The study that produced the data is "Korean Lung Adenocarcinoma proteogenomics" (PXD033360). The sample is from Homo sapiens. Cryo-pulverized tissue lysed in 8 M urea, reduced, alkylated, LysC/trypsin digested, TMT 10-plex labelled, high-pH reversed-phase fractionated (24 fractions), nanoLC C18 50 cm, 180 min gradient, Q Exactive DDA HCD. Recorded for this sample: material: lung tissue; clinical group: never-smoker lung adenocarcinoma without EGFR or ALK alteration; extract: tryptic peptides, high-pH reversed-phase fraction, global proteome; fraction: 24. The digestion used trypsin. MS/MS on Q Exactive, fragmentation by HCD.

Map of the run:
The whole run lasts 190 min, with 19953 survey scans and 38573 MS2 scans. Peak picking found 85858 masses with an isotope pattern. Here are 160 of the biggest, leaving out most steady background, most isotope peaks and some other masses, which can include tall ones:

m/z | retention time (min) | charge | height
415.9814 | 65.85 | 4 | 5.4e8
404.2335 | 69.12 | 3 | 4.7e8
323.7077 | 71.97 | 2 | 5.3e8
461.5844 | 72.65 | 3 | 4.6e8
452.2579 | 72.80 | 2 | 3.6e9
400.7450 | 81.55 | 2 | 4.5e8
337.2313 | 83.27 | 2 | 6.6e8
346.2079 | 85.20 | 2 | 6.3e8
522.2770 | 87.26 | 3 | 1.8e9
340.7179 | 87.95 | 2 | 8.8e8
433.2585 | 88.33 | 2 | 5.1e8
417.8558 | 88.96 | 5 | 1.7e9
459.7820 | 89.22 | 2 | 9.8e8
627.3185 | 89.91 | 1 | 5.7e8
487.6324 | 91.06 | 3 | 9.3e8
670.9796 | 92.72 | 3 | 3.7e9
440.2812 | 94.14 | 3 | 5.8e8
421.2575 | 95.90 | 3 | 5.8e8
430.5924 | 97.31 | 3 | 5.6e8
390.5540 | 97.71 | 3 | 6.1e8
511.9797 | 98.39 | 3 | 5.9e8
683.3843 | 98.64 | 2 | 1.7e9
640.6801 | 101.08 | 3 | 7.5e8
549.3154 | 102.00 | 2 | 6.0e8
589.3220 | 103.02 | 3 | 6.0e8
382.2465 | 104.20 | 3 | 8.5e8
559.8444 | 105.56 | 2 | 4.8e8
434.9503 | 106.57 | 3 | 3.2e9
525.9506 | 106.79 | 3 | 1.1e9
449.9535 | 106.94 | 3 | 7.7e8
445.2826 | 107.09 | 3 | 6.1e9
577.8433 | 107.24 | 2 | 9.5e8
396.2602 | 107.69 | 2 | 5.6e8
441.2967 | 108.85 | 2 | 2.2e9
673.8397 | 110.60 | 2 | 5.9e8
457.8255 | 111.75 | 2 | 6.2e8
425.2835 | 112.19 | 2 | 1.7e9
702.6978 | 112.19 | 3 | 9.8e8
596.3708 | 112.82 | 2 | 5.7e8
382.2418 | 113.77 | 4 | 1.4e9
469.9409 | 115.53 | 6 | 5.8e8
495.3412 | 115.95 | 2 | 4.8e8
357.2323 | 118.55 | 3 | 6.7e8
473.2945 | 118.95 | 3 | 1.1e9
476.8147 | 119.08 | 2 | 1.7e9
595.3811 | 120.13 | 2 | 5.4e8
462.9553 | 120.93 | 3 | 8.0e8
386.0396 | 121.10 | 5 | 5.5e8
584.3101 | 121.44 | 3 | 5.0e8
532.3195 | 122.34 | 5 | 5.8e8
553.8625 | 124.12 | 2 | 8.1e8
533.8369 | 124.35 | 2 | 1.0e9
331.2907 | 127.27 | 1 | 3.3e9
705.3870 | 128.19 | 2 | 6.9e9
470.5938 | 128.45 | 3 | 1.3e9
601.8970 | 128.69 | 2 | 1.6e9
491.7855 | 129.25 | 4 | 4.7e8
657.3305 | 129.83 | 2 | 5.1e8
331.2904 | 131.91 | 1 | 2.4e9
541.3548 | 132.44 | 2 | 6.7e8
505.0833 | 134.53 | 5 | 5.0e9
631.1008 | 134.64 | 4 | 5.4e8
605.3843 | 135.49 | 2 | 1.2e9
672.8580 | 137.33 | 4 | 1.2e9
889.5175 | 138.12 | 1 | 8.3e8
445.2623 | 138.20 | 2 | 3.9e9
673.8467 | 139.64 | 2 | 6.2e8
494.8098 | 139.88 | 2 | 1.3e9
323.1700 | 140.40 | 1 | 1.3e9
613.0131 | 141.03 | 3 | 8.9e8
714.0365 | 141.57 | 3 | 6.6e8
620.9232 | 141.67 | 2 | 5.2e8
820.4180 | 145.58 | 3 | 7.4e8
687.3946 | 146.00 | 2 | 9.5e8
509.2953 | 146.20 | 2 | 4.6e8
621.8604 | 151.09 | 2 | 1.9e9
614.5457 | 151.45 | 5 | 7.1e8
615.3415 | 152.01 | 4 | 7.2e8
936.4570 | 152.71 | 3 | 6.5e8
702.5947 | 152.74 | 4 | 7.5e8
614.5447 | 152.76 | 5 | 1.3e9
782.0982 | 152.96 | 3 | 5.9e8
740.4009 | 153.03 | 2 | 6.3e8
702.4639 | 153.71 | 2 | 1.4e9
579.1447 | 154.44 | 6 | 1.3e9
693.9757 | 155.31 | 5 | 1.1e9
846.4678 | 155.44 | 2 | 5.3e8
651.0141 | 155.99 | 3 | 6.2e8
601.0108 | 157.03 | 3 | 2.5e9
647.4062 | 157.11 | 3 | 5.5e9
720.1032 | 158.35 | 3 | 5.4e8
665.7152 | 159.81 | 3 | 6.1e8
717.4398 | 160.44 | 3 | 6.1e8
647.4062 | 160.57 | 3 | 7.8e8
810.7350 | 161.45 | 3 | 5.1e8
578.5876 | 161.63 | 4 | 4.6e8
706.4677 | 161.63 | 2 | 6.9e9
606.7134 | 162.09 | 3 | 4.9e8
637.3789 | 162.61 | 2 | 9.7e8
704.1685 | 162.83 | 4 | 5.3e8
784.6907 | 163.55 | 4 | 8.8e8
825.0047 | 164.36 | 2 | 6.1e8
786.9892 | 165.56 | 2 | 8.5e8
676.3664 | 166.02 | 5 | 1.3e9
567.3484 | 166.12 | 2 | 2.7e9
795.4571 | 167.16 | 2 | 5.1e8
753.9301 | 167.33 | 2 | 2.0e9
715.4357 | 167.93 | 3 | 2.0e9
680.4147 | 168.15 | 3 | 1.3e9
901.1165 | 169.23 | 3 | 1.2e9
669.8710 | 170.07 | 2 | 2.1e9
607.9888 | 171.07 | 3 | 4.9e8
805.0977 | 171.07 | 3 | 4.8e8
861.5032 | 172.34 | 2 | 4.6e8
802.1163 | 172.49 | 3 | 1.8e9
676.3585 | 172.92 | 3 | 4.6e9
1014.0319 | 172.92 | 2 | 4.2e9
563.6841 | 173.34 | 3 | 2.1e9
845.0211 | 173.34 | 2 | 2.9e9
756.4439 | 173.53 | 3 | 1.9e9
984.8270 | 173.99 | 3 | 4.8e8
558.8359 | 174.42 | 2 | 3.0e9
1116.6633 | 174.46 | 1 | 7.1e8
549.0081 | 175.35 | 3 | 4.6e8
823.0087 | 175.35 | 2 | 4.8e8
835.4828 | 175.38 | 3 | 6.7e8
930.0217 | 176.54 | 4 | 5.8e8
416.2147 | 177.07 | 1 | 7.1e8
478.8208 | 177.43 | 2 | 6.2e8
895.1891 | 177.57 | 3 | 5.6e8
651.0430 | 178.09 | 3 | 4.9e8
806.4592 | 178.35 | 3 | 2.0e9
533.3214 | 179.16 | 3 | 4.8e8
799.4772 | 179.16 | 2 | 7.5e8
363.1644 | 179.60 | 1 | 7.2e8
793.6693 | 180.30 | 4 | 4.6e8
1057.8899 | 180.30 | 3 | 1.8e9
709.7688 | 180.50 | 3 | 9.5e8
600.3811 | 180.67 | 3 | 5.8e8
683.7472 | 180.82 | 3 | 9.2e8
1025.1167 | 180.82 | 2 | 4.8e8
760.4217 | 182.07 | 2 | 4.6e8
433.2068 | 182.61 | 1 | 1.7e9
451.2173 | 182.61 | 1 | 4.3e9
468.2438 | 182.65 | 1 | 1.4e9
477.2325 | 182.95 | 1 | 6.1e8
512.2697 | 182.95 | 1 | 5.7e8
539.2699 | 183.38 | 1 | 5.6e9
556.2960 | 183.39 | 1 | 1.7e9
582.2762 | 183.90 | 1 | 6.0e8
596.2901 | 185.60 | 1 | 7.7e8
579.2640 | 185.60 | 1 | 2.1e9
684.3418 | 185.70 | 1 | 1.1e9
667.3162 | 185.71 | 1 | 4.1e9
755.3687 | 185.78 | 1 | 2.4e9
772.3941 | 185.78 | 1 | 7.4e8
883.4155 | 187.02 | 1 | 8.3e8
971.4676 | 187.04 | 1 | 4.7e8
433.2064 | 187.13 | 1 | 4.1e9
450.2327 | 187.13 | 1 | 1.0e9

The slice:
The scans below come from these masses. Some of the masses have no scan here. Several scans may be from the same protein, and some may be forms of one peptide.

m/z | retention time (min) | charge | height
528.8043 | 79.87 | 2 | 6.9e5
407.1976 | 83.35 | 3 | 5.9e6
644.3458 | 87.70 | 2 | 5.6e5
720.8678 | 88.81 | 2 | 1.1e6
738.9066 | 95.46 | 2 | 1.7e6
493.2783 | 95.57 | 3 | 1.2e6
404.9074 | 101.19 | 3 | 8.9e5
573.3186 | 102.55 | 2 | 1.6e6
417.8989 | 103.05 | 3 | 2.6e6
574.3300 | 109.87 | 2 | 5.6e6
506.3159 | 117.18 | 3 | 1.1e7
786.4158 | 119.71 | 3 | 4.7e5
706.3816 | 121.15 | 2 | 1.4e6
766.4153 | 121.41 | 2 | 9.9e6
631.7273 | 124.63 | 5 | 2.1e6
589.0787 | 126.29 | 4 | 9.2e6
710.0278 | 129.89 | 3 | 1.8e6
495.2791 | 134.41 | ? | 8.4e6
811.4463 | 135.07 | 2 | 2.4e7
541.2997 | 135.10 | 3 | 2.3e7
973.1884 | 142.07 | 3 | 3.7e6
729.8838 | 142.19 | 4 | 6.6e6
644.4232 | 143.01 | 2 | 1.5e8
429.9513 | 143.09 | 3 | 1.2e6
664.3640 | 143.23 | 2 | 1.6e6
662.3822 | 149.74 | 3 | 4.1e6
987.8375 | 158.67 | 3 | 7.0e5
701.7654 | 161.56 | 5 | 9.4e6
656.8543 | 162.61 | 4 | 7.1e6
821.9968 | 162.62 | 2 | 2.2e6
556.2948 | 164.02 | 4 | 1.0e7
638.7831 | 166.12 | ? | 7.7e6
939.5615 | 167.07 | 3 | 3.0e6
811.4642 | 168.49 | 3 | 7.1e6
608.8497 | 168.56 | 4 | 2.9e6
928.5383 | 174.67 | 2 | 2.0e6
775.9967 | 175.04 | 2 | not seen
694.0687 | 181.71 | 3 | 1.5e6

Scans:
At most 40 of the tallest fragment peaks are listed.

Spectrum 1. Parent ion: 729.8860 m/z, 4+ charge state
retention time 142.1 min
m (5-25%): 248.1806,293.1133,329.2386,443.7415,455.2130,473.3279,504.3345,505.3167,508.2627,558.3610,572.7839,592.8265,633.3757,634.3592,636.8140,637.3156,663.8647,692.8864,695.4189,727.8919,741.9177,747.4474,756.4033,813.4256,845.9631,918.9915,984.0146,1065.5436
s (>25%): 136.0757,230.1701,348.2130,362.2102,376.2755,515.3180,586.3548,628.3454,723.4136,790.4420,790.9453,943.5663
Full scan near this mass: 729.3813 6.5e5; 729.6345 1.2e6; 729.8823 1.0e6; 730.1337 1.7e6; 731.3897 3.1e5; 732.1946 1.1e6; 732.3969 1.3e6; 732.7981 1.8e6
Peptide: [TMT6plex]-RALENELEAAQGNLSQTTQEQK[TMT6plex]
ID confidence: 0.90
Ions assigned: tag ion 230.1701; y1 376.2755; y2 504.3345; b8++ 592.8265; b9++ 628.3454; y3 633.3757; b10++ 663.8647; b11++ 727.8919; b12++ 756.4033; b13++ 813.4256
Likely interfering peptide: [TMT6plex]-VWAHYEEQPVEEVM[Oxidation]PVLEEK[TMT6plex] [z=4] - y2 505.3167; b2 515.3180; b3 586.3548; y3 634.3592; b4 723.4136; y4 747.4474; y6 943.5663

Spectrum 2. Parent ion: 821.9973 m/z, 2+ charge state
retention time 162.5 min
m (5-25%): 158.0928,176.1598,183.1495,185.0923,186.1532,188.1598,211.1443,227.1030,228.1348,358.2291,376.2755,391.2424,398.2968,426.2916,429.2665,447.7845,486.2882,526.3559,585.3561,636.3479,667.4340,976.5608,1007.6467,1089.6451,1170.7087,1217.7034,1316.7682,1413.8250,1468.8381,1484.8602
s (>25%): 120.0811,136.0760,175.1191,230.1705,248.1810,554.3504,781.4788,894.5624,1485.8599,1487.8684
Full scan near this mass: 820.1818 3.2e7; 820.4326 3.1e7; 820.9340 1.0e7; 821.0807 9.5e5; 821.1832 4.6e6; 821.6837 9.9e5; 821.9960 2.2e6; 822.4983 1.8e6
Peptide: [TMT6plex]-PVQLNLLYVQAR
ID confidence: 0.99
Ions assigned: imm(Y) 136.0760; y1-NH3 158.0928; y1 175.1191; int(VQ) 228.1348; tag ion 230.1705; a2 398.2968; b2 426.2916; a3 526.3559; b3 554.3504; y5 636.3479; b4 667.4340; b5 781.4788; b6 894.5624; y8 976.5608; b7 1007.6467; y9 1089.6451; b8 1170.7087; y10 1217.7034; y11 1316.7682

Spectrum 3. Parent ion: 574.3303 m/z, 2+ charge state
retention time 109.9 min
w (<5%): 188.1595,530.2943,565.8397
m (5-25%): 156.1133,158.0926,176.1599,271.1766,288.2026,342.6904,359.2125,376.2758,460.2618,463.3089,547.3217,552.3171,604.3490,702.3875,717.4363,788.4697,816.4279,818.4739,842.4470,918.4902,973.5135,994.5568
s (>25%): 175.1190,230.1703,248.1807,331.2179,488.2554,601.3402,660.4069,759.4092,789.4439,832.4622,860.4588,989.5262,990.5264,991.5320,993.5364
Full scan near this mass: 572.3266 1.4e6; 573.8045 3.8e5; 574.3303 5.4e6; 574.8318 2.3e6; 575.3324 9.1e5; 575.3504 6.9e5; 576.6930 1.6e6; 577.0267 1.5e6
Peptide: [TMT6plex]-EEITGTLR
ID confidence: 0.99
Ions assigned: y1-NH3 158.0926; y1 175.1190; tag ion 230.1703; y2-NH3 271.1766; y2 288.2026; a1 331.2179; b1 359.2125; a2 460.2618; b2 488.2554; y5-NH3 530.2943; y5 547.3217; b3 601.3402; y6 660.4069; b4 702.3875; b5 759.4092; y7 789.4439; a6 832.4622; b6-H2O 842.4470; b6 860.4588

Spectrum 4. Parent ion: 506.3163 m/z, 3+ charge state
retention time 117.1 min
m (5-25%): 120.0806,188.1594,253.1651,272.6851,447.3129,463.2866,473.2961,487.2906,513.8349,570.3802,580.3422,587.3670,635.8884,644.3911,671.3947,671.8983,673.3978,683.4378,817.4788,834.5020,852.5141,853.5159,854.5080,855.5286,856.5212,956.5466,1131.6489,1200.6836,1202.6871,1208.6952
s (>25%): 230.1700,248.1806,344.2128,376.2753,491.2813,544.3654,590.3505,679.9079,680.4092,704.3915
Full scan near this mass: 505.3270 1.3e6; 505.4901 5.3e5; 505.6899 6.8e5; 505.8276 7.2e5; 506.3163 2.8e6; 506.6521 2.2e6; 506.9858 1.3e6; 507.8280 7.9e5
Peptide: [TMT6plex]-NFVNIRPAK[TMT6plex]
ID confidence: 0.99
Ions assigned: imm(F) 120.0806; tag ion 230.1700; y3++ 272.6851; b1 344.2128; y1 376.2753; y2 447.3129; a2 463.2866; b6++ 487.2906; b2 491.2813; y7++ 513.8349; y3 544.3654; y8++ 587.3670; b3 590.3505; y4-NH3 683.4378; b4 704.3915; b5 817.4788; b6-NH3 956.5466

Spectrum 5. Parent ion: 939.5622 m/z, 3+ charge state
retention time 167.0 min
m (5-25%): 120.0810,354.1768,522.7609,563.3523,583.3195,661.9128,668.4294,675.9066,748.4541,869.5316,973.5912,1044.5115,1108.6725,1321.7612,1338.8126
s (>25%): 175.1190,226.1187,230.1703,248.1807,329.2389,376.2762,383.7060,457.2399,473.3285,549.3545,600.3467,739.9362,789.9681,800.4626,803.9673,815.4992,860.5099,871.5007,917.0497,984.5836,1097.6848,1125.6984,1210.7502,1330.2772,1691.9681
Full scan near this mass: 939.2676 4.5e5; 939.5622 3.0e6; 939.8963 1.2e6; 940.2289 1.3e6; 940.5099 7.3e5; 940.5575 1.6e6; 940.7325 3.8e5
Peptide: [TMT6plex]-VVTRFPPVPQQQLLLASLPAGSLR
ID confidence: 0.90
Ions assigned: imm(F) 120.0810; y1 175.1190; int(PQ) 226.1187; tag ion 230.1703; b1 329.2389; int(PQQ) 354.1768; b8++ 563.3523; y6-NH3 583.3195; y6 600.3467; b4-NH3 668.4294; b10++ 675.9066; b11++ 739.9362; y8 800.4626; b12++ 803.9673; b5-NH3 815.4992; b13++ 860.5099; y9 871.5007; b14++ 917.0497; b15++ 973.5912; y10 984.5836; b8-NH3 1108.6725; b8 1125.6984; y12 1210.7502; y13 1338.8126; y16 1691.9681

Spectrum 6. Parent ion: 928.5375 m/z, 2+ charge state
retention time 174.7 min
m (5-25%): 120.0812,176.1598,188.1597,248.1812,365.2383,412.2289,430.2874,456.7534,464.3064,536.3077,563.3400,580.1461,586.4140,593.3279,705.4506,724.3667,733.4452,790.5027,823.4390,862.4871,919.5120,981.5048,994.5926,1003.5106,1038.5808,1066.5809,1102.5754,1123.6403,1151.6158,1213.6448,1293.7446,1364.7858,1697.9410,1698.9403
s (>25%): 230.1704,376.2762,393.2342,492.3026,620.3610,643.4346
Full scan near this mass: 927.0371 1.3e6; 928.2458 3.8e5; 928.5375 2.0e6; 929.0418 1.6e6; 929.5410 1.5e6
Peptide: [TMT6plex]-YVAGIEGFFGPLK[TMT6plex]
ID confidence: 0.99
Ions assigned: imm(F) 120.0812; tag ion 230.1704; a1 365.2383; y1 376.2762; b1 393.2342; a2 464.3064; b2 492.3026; b3 563.3400; y3 586.4140; b4 620.3610; y4 643.4346; a5 705.4506; b5 733.4452; y5 790.5027; b6 862.4871; b7 919.5120; y7 994.5926; a8 1038.5808; b8 1066.5809; y8 1123.6403; b9 1213.6448; y10 1293.7446; y11 1364.7858

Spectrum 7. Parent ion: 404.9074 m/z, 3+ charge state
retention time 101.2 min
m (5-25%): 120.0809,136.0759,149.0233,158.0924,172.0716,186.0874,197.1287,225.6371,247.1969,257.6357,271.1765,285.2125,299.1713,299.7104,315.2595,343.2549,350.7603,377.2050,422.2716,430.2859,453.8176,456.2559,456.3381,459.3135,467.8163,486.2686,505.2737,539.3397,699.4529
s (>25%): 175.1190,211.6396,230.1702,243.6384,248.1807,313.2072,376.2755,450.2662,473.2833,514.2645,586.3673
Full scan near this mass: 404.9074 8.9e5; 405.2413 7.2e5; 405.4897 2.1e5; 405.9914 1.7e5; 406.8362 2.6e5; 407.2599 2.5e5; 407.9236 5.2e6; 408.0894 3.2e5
Peptide: [TMT6plex]-M[Oxidation]HLLGQLR
ID confidence: 0.99
Ions assigned: y1-NH3 158.0924; y1 175.1190; tag ion 230.1702; b2++ 257.6357; y2-NH3 271.1765; int(LGQ) 299.1713; b1 377.2050; b2-CH4SO 450.2662; y4-NH3 456.2559; y4 473.2833; a2 486.2686; b2 514.2645; y5 586.3673; y6 699.4529

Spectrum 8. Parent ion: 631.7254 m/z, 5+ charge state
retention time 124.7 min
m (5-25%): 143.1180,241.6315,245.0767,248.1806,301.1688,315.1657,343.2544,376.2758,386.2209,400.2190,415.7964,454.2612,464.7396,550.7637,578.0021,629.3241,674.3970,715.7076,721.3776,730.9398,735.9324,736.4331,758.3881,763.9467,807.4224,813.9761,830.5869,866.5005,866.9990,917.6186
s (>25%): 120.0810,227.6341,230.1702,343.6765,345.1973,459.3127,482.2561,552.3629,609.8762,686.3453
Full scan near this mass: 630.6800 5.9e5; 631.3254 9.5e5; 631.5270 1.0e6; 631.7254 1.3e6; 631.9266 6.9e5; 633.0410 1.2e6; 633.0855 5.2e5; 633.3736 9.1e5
Peptide: [TMT6plex]-DHFGLEGDEESTM[Oxidation]LEDSVSPK[TMT6plex]K[TMT6plex] selected as M+1
ID confidence: 0.99
Ions assigned: imm(F) 120.0810; tag ion 230.1702; b2++ 241.6315; int(DE) 245.0767; b3++ 315.1657; b4++ 343.6765; b1 345.1973; y1 376.2758; b5++ 400.2190; y3++ 415.7964; a2 454.2612; y4++ 459.3127; b6++ 464.7396; b2 482.2561; b8++ 550.7637; y6++ 552.3629; y7++ 609.8762; b3 629.3241; y8++ 674.3970; b4 686.3453; y9++ 730.9398; y3 830.5869; y4 917.6186

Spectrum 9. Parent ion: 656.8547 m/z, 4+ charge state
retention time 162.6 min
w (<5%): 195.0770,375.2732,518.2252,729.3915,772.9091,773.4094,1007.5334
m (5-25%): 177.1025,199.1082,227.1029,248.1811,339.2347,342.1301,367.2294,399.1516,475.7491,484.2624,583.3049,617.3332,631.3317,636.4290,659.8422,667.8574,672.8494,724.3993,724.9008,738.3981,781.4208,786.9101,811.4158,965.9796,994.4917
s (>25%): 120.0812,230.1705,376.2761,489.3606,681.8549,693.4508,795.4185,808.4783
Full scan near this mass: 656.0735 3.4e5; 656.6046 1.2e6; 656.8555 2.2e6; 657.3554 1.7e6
Peptide: [TMT6plex]-HTDLDRFFTINPEDGFIK[TMT6plex] selected as M+1
ID confidence: 0.99
Ions assigned: imm(F) 120.0812; int(PE-CO) 199.1082; int(PE) 227.1029; tag ion 230.1705; a1 339.2347; int(PED) 342.1301; b1 367.2294; y1 376.2761; int(PEDG) 399.1516; b6-NH3++ 475.7491; b6++ 484.2624; y2 489.3606; b3 583.3049; b8++ 631.3317; y3 636.4290; b9-H2O++ 672.8494; b9++ 681.8549; y4 693.4508; b10-H2O++ 729.3915; b10++ 738.3981; b11-NH3++ 786.9101; b11++ 795.4185; y5 808.4783; b5 811.4158; b14++ 965.9796; b15++ 994.4917

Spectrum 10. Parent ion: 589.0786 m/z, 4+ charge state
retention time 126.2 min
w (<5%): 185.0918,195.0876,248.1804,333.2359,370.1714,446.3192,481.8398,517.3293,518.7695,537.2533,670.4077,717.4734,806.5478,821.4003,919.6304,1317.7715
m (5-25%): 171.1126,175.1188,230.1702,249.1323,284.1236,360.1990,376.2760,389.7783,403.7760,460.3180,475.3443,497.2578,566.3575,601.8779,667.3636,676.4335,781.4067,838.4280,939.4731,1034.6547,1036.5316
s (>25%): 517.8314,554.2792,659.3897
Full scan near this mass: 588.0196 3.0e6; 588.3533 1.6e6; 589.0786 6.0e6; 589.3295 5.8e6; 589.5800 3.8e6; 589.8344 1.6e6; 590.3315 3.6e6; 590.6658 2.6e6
Peptide: [TMT6plex]-PRPIILDPADPTGNLGHNAR
ID confidence: 0.99
Ions assigned: int(LG) 171.1126; y1 175.1188; int(GH) 195.0876; tag ion 230.1702; y4++ 249.1323; int(DPA) 284.1236; y3 360.1990; int(PTGN) 370.1714; b5++ 403.7760; b6++ 460.3180; y4 497.2578; b7++ 517.8314; y10++ 518.7695; y5-NH3 537.2533; y5 554.2792; b8++ 566.3575; b9++ 601.8779; b10++ 659.3897; y6 667.3636; b4-NH3 676.4335; y7 781.4067; b5 806.5478; y8-NH3 821.4003; y8 838.4280; b6 919.6304; y9 939.4731; b7 1034.6547; y10 1036.5316; b10 1317.7715

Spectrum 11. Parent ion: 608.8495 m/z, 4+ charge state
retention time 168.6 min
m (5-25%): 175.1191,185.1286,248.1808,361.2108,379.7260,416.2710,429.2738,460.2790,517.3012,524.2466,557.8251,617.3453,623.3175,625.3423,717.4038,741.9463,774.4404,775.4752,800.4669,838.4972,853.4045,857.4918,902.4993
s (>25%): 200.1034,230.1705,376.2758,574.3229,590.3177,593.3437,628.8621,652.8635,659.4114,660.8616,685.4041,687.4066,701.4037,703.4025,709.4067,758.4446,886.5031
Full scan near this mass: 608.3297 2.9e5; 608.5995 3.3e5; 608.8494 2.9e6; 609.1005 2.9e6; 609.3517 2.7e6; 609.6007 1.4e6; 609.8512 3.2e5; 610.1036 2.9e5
Peptide: [TMT6plex]-MVGGIAQIIAAQEEM[Oxidation]LRK[TMT6plex]
ID confidence: 0.99
Ions assigned: tag ion 230.1705; b1 361.2108; y1 376.2758; b2 460.2790; b3 517.3012; b4 574.3229; y8-CH4SO++ 593.3437; y8++ 625.3423; y9-CH4SO++ 628.8621; a5 659.4114; y9++ 660.8616; y10-CH4SO++ 685.4041; b5 687.4066; y10++ 717.4038; b6 758.4446; y4-NH3 775.4752; b7 886.5031

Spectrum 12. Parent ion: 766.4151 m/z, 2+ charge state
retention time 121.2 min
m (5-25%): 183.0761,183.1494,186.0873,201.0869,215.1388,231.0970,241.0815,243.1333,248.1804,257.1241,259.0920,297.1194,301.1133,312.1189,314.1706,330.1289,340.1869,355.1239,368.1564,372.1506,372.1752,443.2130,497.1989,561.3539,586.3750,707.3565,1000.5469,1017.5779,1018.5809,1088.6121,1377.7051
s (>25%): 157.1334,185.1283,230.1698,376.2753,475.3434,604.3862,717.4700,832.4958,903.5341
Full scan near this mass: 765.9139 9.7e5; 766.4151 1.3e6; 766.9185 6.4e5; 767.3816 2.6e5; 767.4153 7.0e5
Peptide: unknown

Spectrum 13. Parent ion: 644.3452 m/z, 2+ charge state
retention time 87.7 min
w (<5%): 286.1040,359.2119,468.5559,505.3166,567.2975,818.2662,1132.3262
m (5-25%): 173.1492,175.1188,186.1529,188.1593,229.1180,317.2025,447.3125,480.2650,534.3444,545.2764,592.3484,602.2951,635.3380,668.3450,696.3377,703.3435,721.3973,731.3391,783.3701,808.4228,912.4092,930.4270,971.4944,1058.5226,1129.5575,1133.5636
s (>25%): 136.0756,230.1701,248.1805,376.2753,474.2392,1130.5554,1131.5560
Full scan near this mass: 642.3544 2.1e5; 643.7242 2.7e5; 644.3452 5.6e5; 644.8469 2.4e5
Peptide: [TMT6plex]-SYSESEK[TMT6plex]
ID confidence: 0.99
Ions assigned: imm(Y) 136.0756; tag ion 230.1701; b1 317.2025; y1 376.2753; b2 480.2650; y2 505.3166; b3 567.2975; y3 592.3484; precursor-H2O++ 635.3380; a4 668.3450; b4 696.3377; y4 721.3973; b5 783.3701; y5 808.4228; b6 912.4092; y6 971.4944

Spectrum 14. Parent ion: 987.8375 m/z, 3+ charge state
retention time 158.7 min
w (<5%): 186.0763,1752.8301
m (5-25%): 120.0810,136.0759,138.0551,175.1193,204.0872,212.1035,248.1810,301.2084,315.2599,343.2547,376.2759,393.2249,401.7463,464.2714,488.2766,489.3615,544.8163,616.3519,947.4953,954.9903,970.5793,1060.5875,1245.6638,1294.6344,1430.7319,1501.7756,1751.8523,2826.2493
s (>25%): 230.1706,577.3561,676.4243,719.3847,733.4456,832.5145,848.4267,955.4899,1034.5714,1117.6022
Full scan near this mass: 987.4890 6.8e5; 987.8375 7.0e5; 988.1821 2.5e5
Peptide: [TMT6plex]-AYLVGVSDPNSQAGQQGLVEPTQFAR
ID confidence: 0.90
Ions assigned: imm(F) 120.0810; imm(Y) 136.0759; y1 175.1193; int(PN) 212.1035; tag ion 230.1706; b1 301.2084; y3 393.2249; b2 464.2714; b3 577.3561; b4 676.4243; y6 719.3847; b5 733.4456; b6 832.5145; y7 848.4267; y8 947.4953; y18-H2O++ 955.4899; b8 1034.5714; y9 1060.5875; y10 1117.6022; b10 1245.6638; y13 1430.7319; y14 1501.7756

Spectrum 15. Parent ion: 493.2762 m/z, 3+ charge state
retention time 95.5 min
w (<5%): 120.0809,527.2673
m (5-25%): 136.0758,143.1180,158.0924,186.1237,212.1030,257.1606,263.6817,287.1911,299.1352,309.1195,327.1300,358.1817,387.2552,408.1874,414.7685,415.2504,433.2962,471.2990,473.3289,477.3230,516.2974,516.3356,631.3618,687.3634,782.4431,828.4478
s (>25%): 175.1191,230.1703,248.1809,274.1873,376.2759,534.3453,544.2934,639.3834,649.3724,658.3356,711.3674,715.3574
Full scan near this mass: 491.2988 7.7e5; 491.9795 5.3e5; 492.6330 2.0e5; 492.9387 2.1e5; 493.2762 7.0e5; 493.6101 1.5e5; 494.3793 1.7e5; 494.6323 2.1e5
Peptide: [TMT6plex]-GQENGLDGTK[TMT6plex] selected as M+1
ID confidence: 0.99
Ions assigned: tag ion 230.1703; b1 287.1911; y1 376.2759; a2 387.2552; b2 415.2504; y2 477.3230; a3 516.2974; y3-H2O 516.3356; b3-NH3 527.2673; y3 534.3453; b3 544.2934; y4-H2O 631.3618; y4 649.3724; b4 658.3356; a5 687.3634; b5 715.3574; b6 828.4478

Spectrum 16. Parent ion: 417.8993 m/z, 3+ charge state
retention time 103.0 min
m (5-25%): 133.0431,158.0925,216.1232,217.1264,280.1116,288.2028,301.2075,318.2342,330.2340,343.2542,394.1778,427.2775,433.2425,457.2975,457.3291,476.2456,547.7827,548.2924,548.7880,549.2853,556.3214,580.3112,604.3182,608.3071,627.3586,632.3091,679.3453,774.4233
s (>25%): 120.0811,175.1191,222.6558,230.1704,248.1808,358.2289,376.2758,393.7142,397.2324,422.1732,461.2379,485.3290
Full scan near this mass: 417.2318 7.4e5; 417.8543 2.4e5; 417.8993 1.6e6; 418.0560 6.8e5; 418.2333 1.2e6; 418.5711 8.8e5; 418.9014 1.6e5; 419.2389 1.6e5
Peptide: [TMT6plex]-AC[Carbamidomethyl]FAELRR
ID confidence: 0.99
Ions assigned: imm(F) 120.0811; imm(C(cam)) 133.0431; y1-NH3 158.0925; y1 175.1191; y3++ 222.6558; tag ion 230.1704; b1 301.2075; y3-NH3 427.2775; a2 433.2425; b2 461.2379; y7++ 476.2456; y4-NH3 556.3214; a3 580.3112; b3 608.3071; y5-NH3 627.3586; b4 679.3453; y6-NH3 774.4233

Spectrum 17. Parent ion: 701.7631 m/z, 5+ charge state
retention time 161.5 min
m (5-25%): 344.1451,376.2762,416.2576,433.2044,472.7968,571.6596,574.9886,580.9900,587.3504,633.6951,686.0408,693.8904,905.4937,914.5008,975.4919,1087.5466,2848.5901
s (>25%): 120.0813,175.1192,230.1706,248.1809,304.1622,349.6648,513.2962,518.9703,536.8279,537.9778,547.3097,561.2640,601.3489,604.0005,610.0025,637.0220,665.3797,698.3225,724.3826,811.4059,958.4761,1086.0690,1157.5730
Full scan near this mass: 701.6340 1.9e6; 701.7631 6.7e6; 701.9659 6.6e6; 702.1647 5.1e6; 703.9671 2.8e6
Peptide: [TMT6plex]-RGIQFLQEQGM[Oxidation]LGTSVEDIAQFLHQEER
ID confidence: 0.99
Ions assigned: imm(F) 120.0813; y1 175.1192; tag ion 230.1706; y2 304.1622; int(VED) 344.1451; y5++ 349.6648; b5++ 416.2576; y3 433.2044; b6++ 472.7968; b7++ 536.8279; y4 561.2640; b8++ 601.3489; b9++ 665.3797; b10++ 693.8904; y5 698.3225; y6 811.4059; y7 958.4761; y9 1157.5730

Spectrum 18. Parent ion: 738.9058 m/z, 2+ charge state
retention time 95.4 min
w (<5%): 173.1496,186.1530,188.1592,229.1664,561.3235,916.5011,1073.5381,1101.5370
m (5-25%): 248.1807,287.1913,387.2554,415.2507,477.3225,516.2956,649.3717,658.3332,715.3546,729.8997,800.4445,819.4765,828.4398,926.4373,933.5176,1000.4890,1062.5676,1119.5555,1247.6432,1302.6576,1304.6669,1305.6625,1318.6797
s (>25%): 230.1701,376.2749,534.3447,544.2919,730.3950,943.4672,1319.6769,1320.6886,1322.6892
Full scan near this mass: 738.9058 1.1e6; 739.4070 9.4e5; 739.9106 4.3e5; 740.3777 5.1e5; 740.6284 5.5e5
Peptide: [TMT6plex]-GQENGLDGTK[TMT6plex]
ID confidence: 0.99
Ions assigned: tag ion 230.1701; b1 287.1913; y1 376.2749; a2 387.2554; b2 415.2507; y2 477.3225; a3 516.2956; y3 534.3447; b3 544.2919; y4 649.3717; b4 658.3332; b5 715.3546; precursor-H2O++ 729.8997; precursor-NH3++ 730.3950; a6 800.4445; y6 819.4765; b6 828.4398; y7-NH3 916.5011; b7-NH3 926.4373; y7 933.5176; b7 943.4672; b8 1000.4890; y8 1062.5676; a9 1073.5381; b9 1101.5370

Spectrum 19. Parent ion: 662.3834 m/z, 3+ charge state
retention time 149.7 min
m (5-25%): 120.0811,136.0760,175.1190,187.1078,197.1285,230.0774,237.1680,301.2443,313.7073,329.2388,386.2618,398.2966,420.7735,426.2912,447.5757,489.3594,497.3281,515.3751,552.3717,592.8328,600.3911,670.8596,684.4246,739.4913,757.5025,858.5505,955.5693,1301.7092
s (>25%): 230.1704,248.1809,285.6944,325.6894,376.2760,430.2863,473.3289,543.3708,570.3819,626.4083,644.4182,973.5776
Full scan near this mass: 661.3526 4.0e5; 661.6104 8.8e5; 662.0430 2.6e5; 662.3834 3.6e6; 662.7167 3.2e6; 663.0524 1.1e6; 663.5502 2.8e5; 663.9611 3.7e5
Peptide: [TMT6plex]-VTITLTDVNDNPPK[TMT6plex]
ID confidence: 0.99
Ions assigned: int(ND) 230.0774; tag ion 230.1704; y2++ 237.1680; y3++ 285.6944; a1 301.2443; b1 329.2388; y1 376.2760; b2 430.2863; y2 473.3289; a3 515.3751; b3 543.3708; y3-H2O 552.3717; y3 570.3819; b4-H2O 626.4083; b4 644.4182; y4 684.4246; b5-H2O 739.4913; b5 757.5025; b6 858.5505; b7-H2O 955.5693; b7 973.5776; b10 1301.7092

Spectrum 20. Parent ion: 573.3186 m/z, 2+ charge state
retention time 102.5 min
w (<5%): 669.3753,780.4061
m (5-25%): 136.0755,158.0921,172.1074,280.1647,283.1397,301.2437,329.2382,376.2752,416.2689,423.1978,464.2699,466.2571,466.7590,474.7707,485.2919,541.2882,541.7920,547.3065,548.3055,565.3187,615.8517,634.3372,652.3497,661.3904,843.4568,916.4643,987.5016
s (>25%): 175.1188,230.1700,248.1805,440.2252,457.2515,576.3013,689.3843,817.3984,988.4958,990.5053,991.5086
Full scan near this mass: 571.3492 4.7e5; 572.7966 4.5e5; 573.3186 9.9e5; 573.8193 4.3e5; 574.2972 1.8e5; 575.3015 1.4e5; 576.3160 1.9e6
Peptide: [TMT6plex]-VSC[Carbamidomethyl]LPGQR
ID confidence: 0.99
Ions assigned: y1-NH3 158.0921; y1 175.1188; tag ion 230.1700; int(PGQ) 283.1397; a1 301.2437; b1 329.2382; b2 416.2689; y4-NH3 440.2252; y4 457.2515; a3 548.3055; b3 576.3013; a4 661.3904; b4 689.3843; y7 817.3984; b6 843.4568

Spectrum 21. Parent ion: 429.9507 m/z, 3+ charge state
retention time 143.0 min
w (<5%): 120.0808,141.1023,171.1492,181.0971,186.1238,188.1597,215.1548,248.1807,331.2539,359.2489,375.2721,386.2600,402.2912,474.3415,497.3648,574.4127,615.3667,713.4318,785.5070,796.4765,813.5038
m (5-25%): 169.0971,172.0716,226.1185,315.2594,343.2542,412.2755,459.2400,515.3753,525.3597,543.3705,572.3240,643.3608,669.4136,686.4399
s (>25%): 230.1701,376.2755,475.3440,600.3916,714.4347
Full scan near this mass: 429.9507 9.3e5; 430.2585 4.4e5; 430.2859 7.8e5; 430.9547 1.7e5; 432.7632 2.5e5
Peptide: [TMT6plex]-ISIGNVVK[TMT6plex]
ID confidence: 0.99
Ions assigned: int(GN) 172.0716; tag ion 230.1701; a1 315.2594; b1 343.2542; y1-NH3 359.2489; y1 376.2755; a2 402.2912; b2-H2O 412.2755; y2 475.3440; a3 515.3753; b3-H2O 525.3597; b3 543.3705; y3 574.4127; b4 600.3916; a5 686.4399; b5 714.4347; a6 785.5070; b6-NH3 796.4765; b6 813.5038

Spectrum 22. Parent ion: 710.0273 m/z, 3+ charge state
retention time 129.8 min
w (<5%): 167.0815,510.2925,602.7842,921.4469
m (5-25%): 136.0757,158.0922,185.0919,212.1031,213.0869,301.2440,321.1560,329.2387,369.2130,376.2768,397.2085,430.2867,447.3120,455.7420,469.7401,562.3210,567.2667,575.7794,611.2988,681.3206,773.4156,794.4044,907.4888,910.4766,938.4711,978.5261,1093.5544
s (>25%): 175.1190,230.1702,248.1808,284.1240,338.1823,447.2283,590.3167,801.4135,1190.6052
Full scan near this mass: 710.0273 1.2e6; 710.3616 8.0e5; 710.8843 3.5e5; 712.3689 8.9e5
Peptide: [TMT6plex]-VTC[Carbamidomethyl]PNHPDAILVEDYR
ID confidence: 0.99
Ions assigned: imm(Y) 136.0757; y1-NH3 158.0922; y1 175.1190; int(PD-CO) 185.0919; int(PN) 212.1031; int(PD) 213.0869; tag ion 230.1702; int(PDA) 284.1240; a1 301.2440; y2-NH3 321.1560; b1 329.2387; y2 338.1823; int(PDAI) 397.2085; b2 430.2867; b6++ 469.7401; int(PDAIL) 510.2925; a3 562.3210; b8-NH3++ 567.2667; b8++ 575.7794; b3 590.3167; b9-NH3++ 602.7842; b9++ 611.2988; y5 681.3206; a5 773.4156; y6 794.4044; b5 801.4135; y7 907.4888; a6 910.4766; b6-NH3 921.4469; b6 938.4711; y8 978.5261; y9 1093.5544; y10 1190.6052

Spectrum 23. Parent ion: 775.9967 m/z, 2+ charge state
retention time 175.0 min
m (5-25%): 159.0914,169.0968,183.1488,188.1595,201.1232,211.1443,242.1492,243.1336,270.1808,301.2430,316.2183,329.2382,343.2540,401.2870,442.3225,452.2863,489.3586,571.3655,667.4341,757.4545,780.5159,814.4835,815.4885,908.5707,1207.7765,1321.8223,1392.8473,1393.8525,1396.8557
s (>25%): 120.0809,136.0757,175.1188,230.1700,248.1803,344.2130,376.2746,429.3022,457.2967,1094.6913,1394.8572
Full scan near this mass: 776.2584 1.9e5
Peptide: [TMT6plex]-NLPLLQIELLR
ID confidence: 0.99
Ions assigned: y1 175.1188; tag ion 230.1700; a1 316.2183; b1 344.2130; y3 401.2870; a2 429.3022; int(PLLQ) 452.2863; b2 457.2967; b4 667.4341; b5 780.5159; b6 908.5707; y9 1094.6913; y10 1207.7765

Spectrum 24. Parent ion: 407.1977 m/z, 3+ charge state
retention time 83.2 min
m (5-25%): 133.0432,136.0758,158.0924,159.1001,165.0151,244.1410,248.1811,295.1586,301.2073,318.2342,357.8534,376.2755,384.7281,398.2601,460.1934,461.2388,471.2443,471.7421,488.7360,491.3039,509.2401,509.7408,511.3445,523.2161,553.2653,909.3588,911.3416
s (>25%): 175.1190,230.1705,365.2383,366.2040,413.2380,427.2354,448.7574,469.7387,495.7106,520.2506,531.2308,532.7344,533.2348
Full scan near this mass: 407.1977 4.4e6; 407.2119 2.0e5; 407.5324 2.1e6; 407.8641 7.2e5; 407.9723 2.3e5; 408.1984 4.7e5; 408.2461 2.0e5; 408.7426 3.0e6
Peptide: unassigned

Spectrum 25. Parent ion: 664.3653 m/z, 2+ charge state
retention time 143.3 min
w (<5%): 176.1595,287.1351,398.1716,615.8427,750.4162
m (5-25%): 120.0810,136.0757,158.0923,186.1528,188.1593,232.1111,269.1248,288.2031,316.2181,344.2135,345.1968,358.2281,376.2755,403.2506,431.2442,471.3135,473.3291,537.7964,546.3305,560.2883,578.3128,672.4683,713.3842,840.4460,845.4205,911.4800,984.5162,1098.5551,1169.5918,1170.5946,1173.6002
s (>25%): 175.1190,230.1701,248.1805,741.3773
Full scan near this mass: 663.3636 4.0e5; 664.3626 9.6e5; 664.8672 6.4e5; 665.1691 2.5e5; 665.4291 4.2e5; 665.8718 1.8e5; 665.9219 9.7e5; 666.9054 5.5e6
Peptide: [TMT6plex]-NSFYVALER
ID confidence: 0.99
Ions assigned: imm(F) 120.0810; imm(Y) 136.0757; y1-NH3 158.0923; y1 175.1190; tag ion 230.1701; y2-NH3 287.1351; a1 316.2181; b1 344.2135; int(SFY) 398.1716; a2 403.2506; b2 431.2442; b3 578.3128; a4 713.3842; b4 741.3773; y6 750.4162; b5 840.4460; b6 911.4800; y8 984.5162

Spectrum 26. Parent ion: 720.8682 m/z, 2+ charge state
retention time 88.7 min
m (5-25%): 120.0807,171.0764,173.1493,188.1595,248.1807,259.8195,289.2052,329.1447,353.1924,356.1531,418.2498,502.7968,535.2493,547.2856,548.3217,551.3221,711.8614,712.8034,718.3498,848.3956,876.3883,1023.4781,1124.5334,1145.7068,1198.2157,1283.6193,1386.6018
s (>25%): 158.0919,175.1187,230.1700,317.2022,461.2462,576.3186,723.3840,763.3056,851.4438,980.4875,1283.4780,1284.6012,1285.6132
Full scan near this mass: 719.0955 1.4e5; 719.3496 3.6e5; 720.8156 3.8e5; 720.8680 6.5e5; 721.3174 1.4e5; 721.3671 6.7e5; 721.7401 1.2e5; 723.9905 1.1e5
Peptide: [TMT6plex]-STGTFQEAQSR
ID confidence: 0.99
Ions assigned: imm(F) 120.0807; y1-NH3 158.0919; y1 175.1187; tag ion 230.1700; a1 289.2052; b1 317.2022; int(QEA) 329.1447; b2 418.2498; y4 461.2462; a4 548.3217; b4 576.3186; precursor-H2O++ 711.8614; y6 718.3498; b5 723.3840; y7-NH3 848.3956; b6 851.4438; b7 980.4875; y9 1023.4781; y10 1124.5334

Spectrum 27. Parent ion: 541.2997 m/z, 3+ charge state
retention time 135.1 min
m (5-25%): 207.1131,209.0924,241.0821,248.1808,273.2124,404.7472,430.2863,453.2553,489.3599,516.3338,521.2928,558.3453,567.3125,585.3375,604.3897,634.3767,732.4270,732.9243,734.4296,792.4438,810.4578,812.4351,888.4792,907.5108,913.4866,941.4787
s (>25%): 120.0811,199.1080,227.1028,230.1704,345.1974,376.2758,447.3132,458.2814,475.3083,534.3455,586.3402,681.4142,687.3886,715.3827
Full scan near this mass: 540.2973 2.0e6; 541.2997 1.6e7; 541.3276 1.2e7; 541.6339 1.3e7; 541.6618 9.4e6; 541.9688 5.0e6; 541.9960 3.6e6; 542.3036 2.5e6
Peptide: [TMT6plex]-DLQEPEFSAK[TMT6plex]
ID confidence: 0.99
Ions assigned: imm(F) 120.0811; int(EP-CO) 199.1080; int(EP-H2O) 209.0924; int(EP) 227.1028; tag ion 230.1704; b1 345.1974; y1 376.2758; a2 430.2863; y2 447.3132; b2 458.2814; y3-H2O 516.3338; y3 534.3455; a3 558.3453; b3 586.3402; y4 681.4142; a4 687.3886; b4 715.3827; y5-H2O 792.4438; y5 810.4578; b5 812.4351; y6 907.5108; a6 913.4866; b6 941.4787

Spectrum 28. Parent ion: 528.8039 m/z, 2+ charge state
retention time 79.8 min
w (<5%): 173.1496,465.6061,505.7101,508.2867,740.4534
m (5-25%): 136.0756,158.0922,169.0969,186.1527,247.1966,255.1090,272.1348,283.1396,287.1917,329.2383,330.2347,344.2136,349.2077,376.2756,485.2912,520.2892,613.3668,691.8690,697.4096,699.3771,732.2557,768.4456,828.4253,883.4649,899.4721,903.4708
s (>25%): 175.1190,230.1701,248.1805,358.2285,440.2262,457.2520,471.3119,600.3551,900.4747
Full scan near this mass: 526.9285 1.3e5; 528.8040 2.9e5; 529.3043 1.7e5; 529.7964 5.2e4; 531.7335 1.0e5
Peptide: [TMT6plex]-QIEPANR
ID confidence: 0.98
Ions assigned: y1-NH3 158.0922; int(PA) 169.0969; y1 175.1190; tag ion 230.1701; y2-NH3 272.1348; int(PAN) 283.1396; a1 330.2347; b1 358.2285; y4-NH3 440.2262; y4 457.2520; b2 471.3119; precursor-NH3++ 520.2892; b3 600.3551; b4 697.4096; y6 699.3771; a5 740.4534; b5 768.4456

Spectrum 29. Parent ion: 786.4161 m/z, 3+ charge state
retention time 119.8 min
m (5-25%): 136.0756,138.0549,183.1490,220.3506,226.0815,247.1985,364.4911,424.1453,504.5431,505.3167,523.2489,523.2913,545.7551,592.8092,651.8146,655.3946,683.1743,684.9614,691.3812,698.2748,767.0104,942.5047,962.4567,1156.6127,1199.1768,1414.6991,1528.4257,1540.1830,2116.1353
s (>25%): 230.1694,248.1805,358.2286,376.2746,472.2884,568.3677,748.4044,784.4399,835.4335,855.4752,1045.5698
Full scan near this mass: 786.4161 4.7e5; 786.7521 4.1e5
Peptide: [TMT6plex]-QPLSEASNQQPLSGGEEK[TMT6plex]
ID confidence: 0.99
Ions assigned: tag ion 230.1694; b1 358.2286; y1 376.2746; y2 505.3167; y8++ 523.2913; b3 568.3677; b4 655.3946; y4 691.3812; y5 748.4044; b5 784.4399; y6 835.4335; b6 855.4752; b7 942.5047; y8 1045.5698; y9-NH3 1156.6127

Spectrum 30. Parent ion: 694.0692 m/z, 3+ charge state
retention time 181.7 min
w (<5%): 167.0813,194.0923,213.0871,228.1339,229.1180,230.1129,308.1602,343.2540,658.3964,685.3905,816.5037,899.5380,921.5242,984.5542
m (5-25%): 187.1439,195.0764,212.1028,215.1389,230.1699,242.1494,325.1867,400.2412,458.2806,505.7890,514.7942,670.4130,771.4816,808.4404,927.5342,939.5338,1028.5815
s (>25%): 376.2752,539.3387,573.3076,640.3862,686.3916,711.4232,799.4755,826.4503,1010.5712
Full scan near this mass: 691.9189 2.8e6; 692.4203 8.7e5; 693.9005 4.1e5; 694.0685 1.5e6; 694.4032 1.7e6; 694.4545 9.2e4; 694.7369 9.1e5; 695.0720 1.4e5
Peptide: [TMT6plex]-IDDILQTLLDATYK[TMT6plex]
ID confidence: 0.99
Ions assigned: int(TL-CO) 187.1439; int(QT-H2O) 212.1028; int(TL) 215.1389; int(DI) 229.1180; int(QT) 230.1129; tag ion 230.1699; int(LQ) 242.1494; b1 343.2540; y1 376.2752; b2 458.2806; y2 539.3387; b3 573.3076; y3 640.3862; a4 658.3964; b4 686.3916; y4 711.4232; a5 771.4816; b5 799.4755; y5-H2O 808.4404; y5 826.4503; a6 899.5380; y6-H2O 921.5242; b6 927.5342; y6 939.5338; b7-H2O 1010.5712; b7 1028.5815

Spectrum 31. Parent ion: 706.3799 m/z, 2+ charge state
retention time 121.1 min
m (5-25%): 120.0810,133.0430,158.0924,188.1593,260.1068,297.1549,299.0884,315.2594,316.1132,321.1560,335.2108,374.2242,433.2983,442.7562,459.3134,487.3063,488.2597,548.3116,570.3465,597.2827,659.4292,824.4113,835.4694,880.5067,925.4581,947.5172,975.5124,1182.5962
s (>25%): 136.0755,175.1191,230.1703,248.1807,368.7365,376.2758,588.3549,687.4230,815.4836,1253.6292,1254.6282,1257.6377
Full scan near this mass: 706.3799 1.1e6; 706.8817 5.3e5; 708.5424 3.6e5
Peptide: [TMT6plex]-GSLTVQC[Carbamidomethyl]VYR
ID confidence: 0.99
Ions assigned: imm(C(cam)) 133.0430; imm(Y) 136.0755; y1-NH3 158.0924; y1 175.1191; tag ion 230.1703; y2-NH3 321.1560; b2 374.2242; a3 459.3134; b3 487.3063; b4-H2O 570.3465; b4 588.3549; y4 597.2827; a5 659.4292; b5 687.4230; b6 815.4836; y6 824.4113; y7 925.4581; a7 947.5172; b7 975.5124

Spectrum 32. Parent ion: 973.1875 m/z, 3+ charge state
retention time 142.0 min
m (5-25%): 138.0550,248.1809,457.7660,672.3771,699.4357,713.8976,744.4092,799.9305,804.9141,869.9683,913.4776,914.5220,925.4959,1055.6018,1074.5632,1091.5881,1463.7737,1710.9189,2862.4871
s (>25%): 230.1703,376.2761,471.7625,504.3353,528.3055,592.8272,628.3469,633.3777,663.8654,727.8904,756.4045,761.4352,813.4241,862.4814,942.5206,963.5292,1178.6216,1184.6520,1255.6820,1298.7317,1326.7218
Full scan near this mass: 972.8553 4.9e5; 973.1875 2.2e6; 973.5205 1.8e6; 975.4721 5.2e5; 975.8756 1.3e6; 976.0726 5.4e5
Peptide: [TMT6plex]-RALENELEAAQGNLSQTTQEQK[TMT6plex] selected as M+1
ID confidence: 0.99
Ions assigned: tag ion 230.1703; y1 376.2761; b6++ 471.7625; y2 504.3353; b7++ 528.3055; b8++ 592.8272; b9++ 628.3469; y3 633.3777; b10++ 663.8654; b4 699.4357; b11++ 727.8904; y4-NH3 744.4092; b12++ 756.4045; y4 761.4352; b13-NH3++ 804.9141; b13++ 813.4241; y5 862.4814; b14++ 869.9683; b15++ 913.4776; a6 914.5220; b6-NH3 925.4959; b6 942.5206; y6 963.5292; b7 1055.6018; y7-NH3 1074.5632; y7 1091.5881; y8 1178.6216; b8 1184.6520; b9 1255.6820; a10 1298.7317; b10 1326.7218

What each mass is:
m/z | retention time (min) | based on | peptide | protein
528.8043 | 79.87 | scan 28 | [TMT6plex]-QIEPANR | ANLN
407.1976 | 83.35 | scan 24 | unassigned | -
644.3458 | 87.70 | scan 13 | [TMT6plex]-SYSESEK[TMT6plex] | CDKN2AIPNL
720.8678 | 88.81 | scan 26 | [TMT6plex]-STGTFQEAQSR | TLN1
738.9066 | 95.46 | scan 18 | [TMT6plex]-GQENGLDGTK[TMT6plex] | UBAP2L
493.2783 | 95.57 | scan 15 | [TMT6plex]-GQENGLDGTK[TMT6plex] selected as M+1 | UBAP2L
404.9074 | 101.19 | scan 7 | [TMT6plex]-M[Oxidation]HLLGQLR | OAS3
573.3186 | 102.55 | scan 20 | [TMT6plex]-VSC[Carbamidomethyl]LPGQR | TLN1
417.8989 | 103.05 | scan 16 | [TMT6plex]-AC[Carbamidomethyl]FAELRR | OAS3
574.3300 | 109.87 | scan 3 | [TMT6plex]-EEITGTLR | TLN1
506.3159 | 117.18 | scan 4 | [TMT6plex]-NFVNIRPAK[TMT6plex] | OAS3
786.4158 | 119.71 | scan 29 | [TMT6plex]-QPLSEASNQQPLSGGEEK[TMT6plex] | ANLN
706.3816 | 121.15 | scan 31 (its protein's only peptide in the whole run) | [TMT6plex]-GSLTVQC[Carbamidomethyl]VYR | CD300LF (rests on one peptide)
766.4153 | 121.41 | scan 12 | unassigned | -
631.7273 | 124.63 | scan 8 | [TMT6plex]-DHFGLEGDEESTM[Oxidation]LEDSVSPK[TMT6plex]K[TMT6plex] selected as M+1 | TLN1
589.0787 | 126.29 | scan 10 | [TMT6plex]-PRPIILDPADPTGNLGHNAR | OAS3
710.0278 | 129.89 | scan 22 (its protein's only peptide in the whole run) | [TMT6plex]-VTC[Carbamidomethyl]PNHPDAILVEDYR | GTF2B (rests on one peptide)
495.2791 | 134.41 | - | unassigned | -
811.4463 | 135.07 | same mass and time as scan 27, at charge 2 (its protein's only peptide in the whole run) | [TMT6plex]-DLQEPEFSAK[TMT6plex] | HNMT (rests on one peptide)
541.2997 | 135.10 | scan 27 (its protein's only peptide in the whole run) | [TMT6plex]-DLQEPEFSAK[TMT6plex] | HNMT (rests on one peptide)
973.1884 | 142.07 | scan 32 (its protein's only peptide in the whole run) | [TMT6plex]-RALENELEAAQGNLSQTTQEQK[TMT6plex] selected as M+1 | CGNL1 (rests on one peptide)
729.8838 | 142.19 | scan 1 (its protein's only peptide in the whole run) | [TMT6plex]-RALENELEAAQGNLSQTTQEQK[TMT6plex] | CGNL1 (rests on one peptide)
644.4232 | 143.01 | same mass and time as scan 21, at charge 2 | [TMT6plex]-ISIGNVVK[TMT6plex] | TLN1
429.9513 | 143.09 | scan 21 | [TMT6plex]-ISIGNVVK[TMT6plex] | TLN1
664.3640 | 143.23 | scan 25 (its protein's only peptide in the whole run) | [TMT6plex]-NSFYVALER | RABIF (rests on one peptide)
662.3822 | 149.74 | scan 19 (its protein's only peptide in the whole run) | [TMT6plex]-VTITLTDVNDNPPK[TMT6plex] | CDH11 (rests on one peptide)
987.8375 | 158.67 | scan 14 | [TMT6plex]-AYLVGVSDPNSQAGQQGLVEPTQFAR | TLN1
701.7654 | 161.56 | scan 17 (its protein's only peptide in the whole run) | [TMT6plex]-RGIQFLQEQGM[Oxidation]LGTSVEDIAQFLHQEER | ARFGEF2 (rests on one peptide)
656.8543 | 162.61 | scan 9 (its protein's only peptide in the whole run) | [TMT6plex]-HTDLDRFFTINPEDGFIK[TMT6plex] selected as M+1 | CDH11 (rests on one peptide)
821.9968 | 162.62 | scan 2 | [TMT6plex]-PVQLNLLYVQAR | TLN1 (or a close relative)
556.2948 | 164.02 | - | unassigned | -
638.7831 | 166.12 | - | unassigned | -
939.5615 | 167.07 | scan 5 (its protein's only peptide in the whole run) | [TMT6plex]-VVTRFPPVPQQQLLLASLPAGSLR | ST6GALNAC1 (rests on one peptide)
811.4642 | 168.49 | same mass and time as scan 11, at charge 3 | [TMT6plex]-MVGGIAQIIAAQEEM[Oxidation]LRK[TMT6plex] | TLN1
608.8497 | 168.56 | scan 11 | [TMT6plex]-MVGGIAQIIAAQEEM[Oxidation]LRK[TMT6plex] | TLN1
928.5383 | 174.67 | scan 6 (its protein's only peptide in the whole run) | [TMT6plex]-YVAGIEGFFGPLK[TMT6plex] | SEL1L3 (rests on one peptide)
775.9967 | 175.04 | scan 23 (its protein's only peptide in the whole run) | [TMT6plex]-NLPLLQIELLR | NSUN3 (rests on one peptide)
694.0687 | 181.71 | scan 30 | [TMT6plex]-IDDILQTLLDATYK[TMT6plex] | CYP51A1

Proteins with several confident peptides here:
- Scans 2, 3, 8, 11, 14, 20, 21 and 26: 8 peptides of Talin-1 (TLN1, Q9Y490). These scans cover residues 8-15, 139-146, 209-220, 407-428, 1200-1207, 1231-1241, 1444-1469 and 2494-2511 of its 2541 residues. 1 of the peptides could also come from a close relative.
- Scans 4, 7, 10 and 16: 4 peptides of 2'-5'-oligoadenylate synthase 3 (OAS3, Q9Y6K5). These scans cover residues 190-198, 581-588, 685-692 and 1034-1053 of its 1087 residues.
- Scans 9 and 19: 2 peptides of Cadherin-11 (CDH11, P55287). These scans cover residues 254-267 and 424-441 of its 796 residues.
- Scans 28 and 29: 2 peptides of Anillin (ANLN, Q9NQW6). These scans cover residues 42-59 and 1041-1047 of its 1124 residues.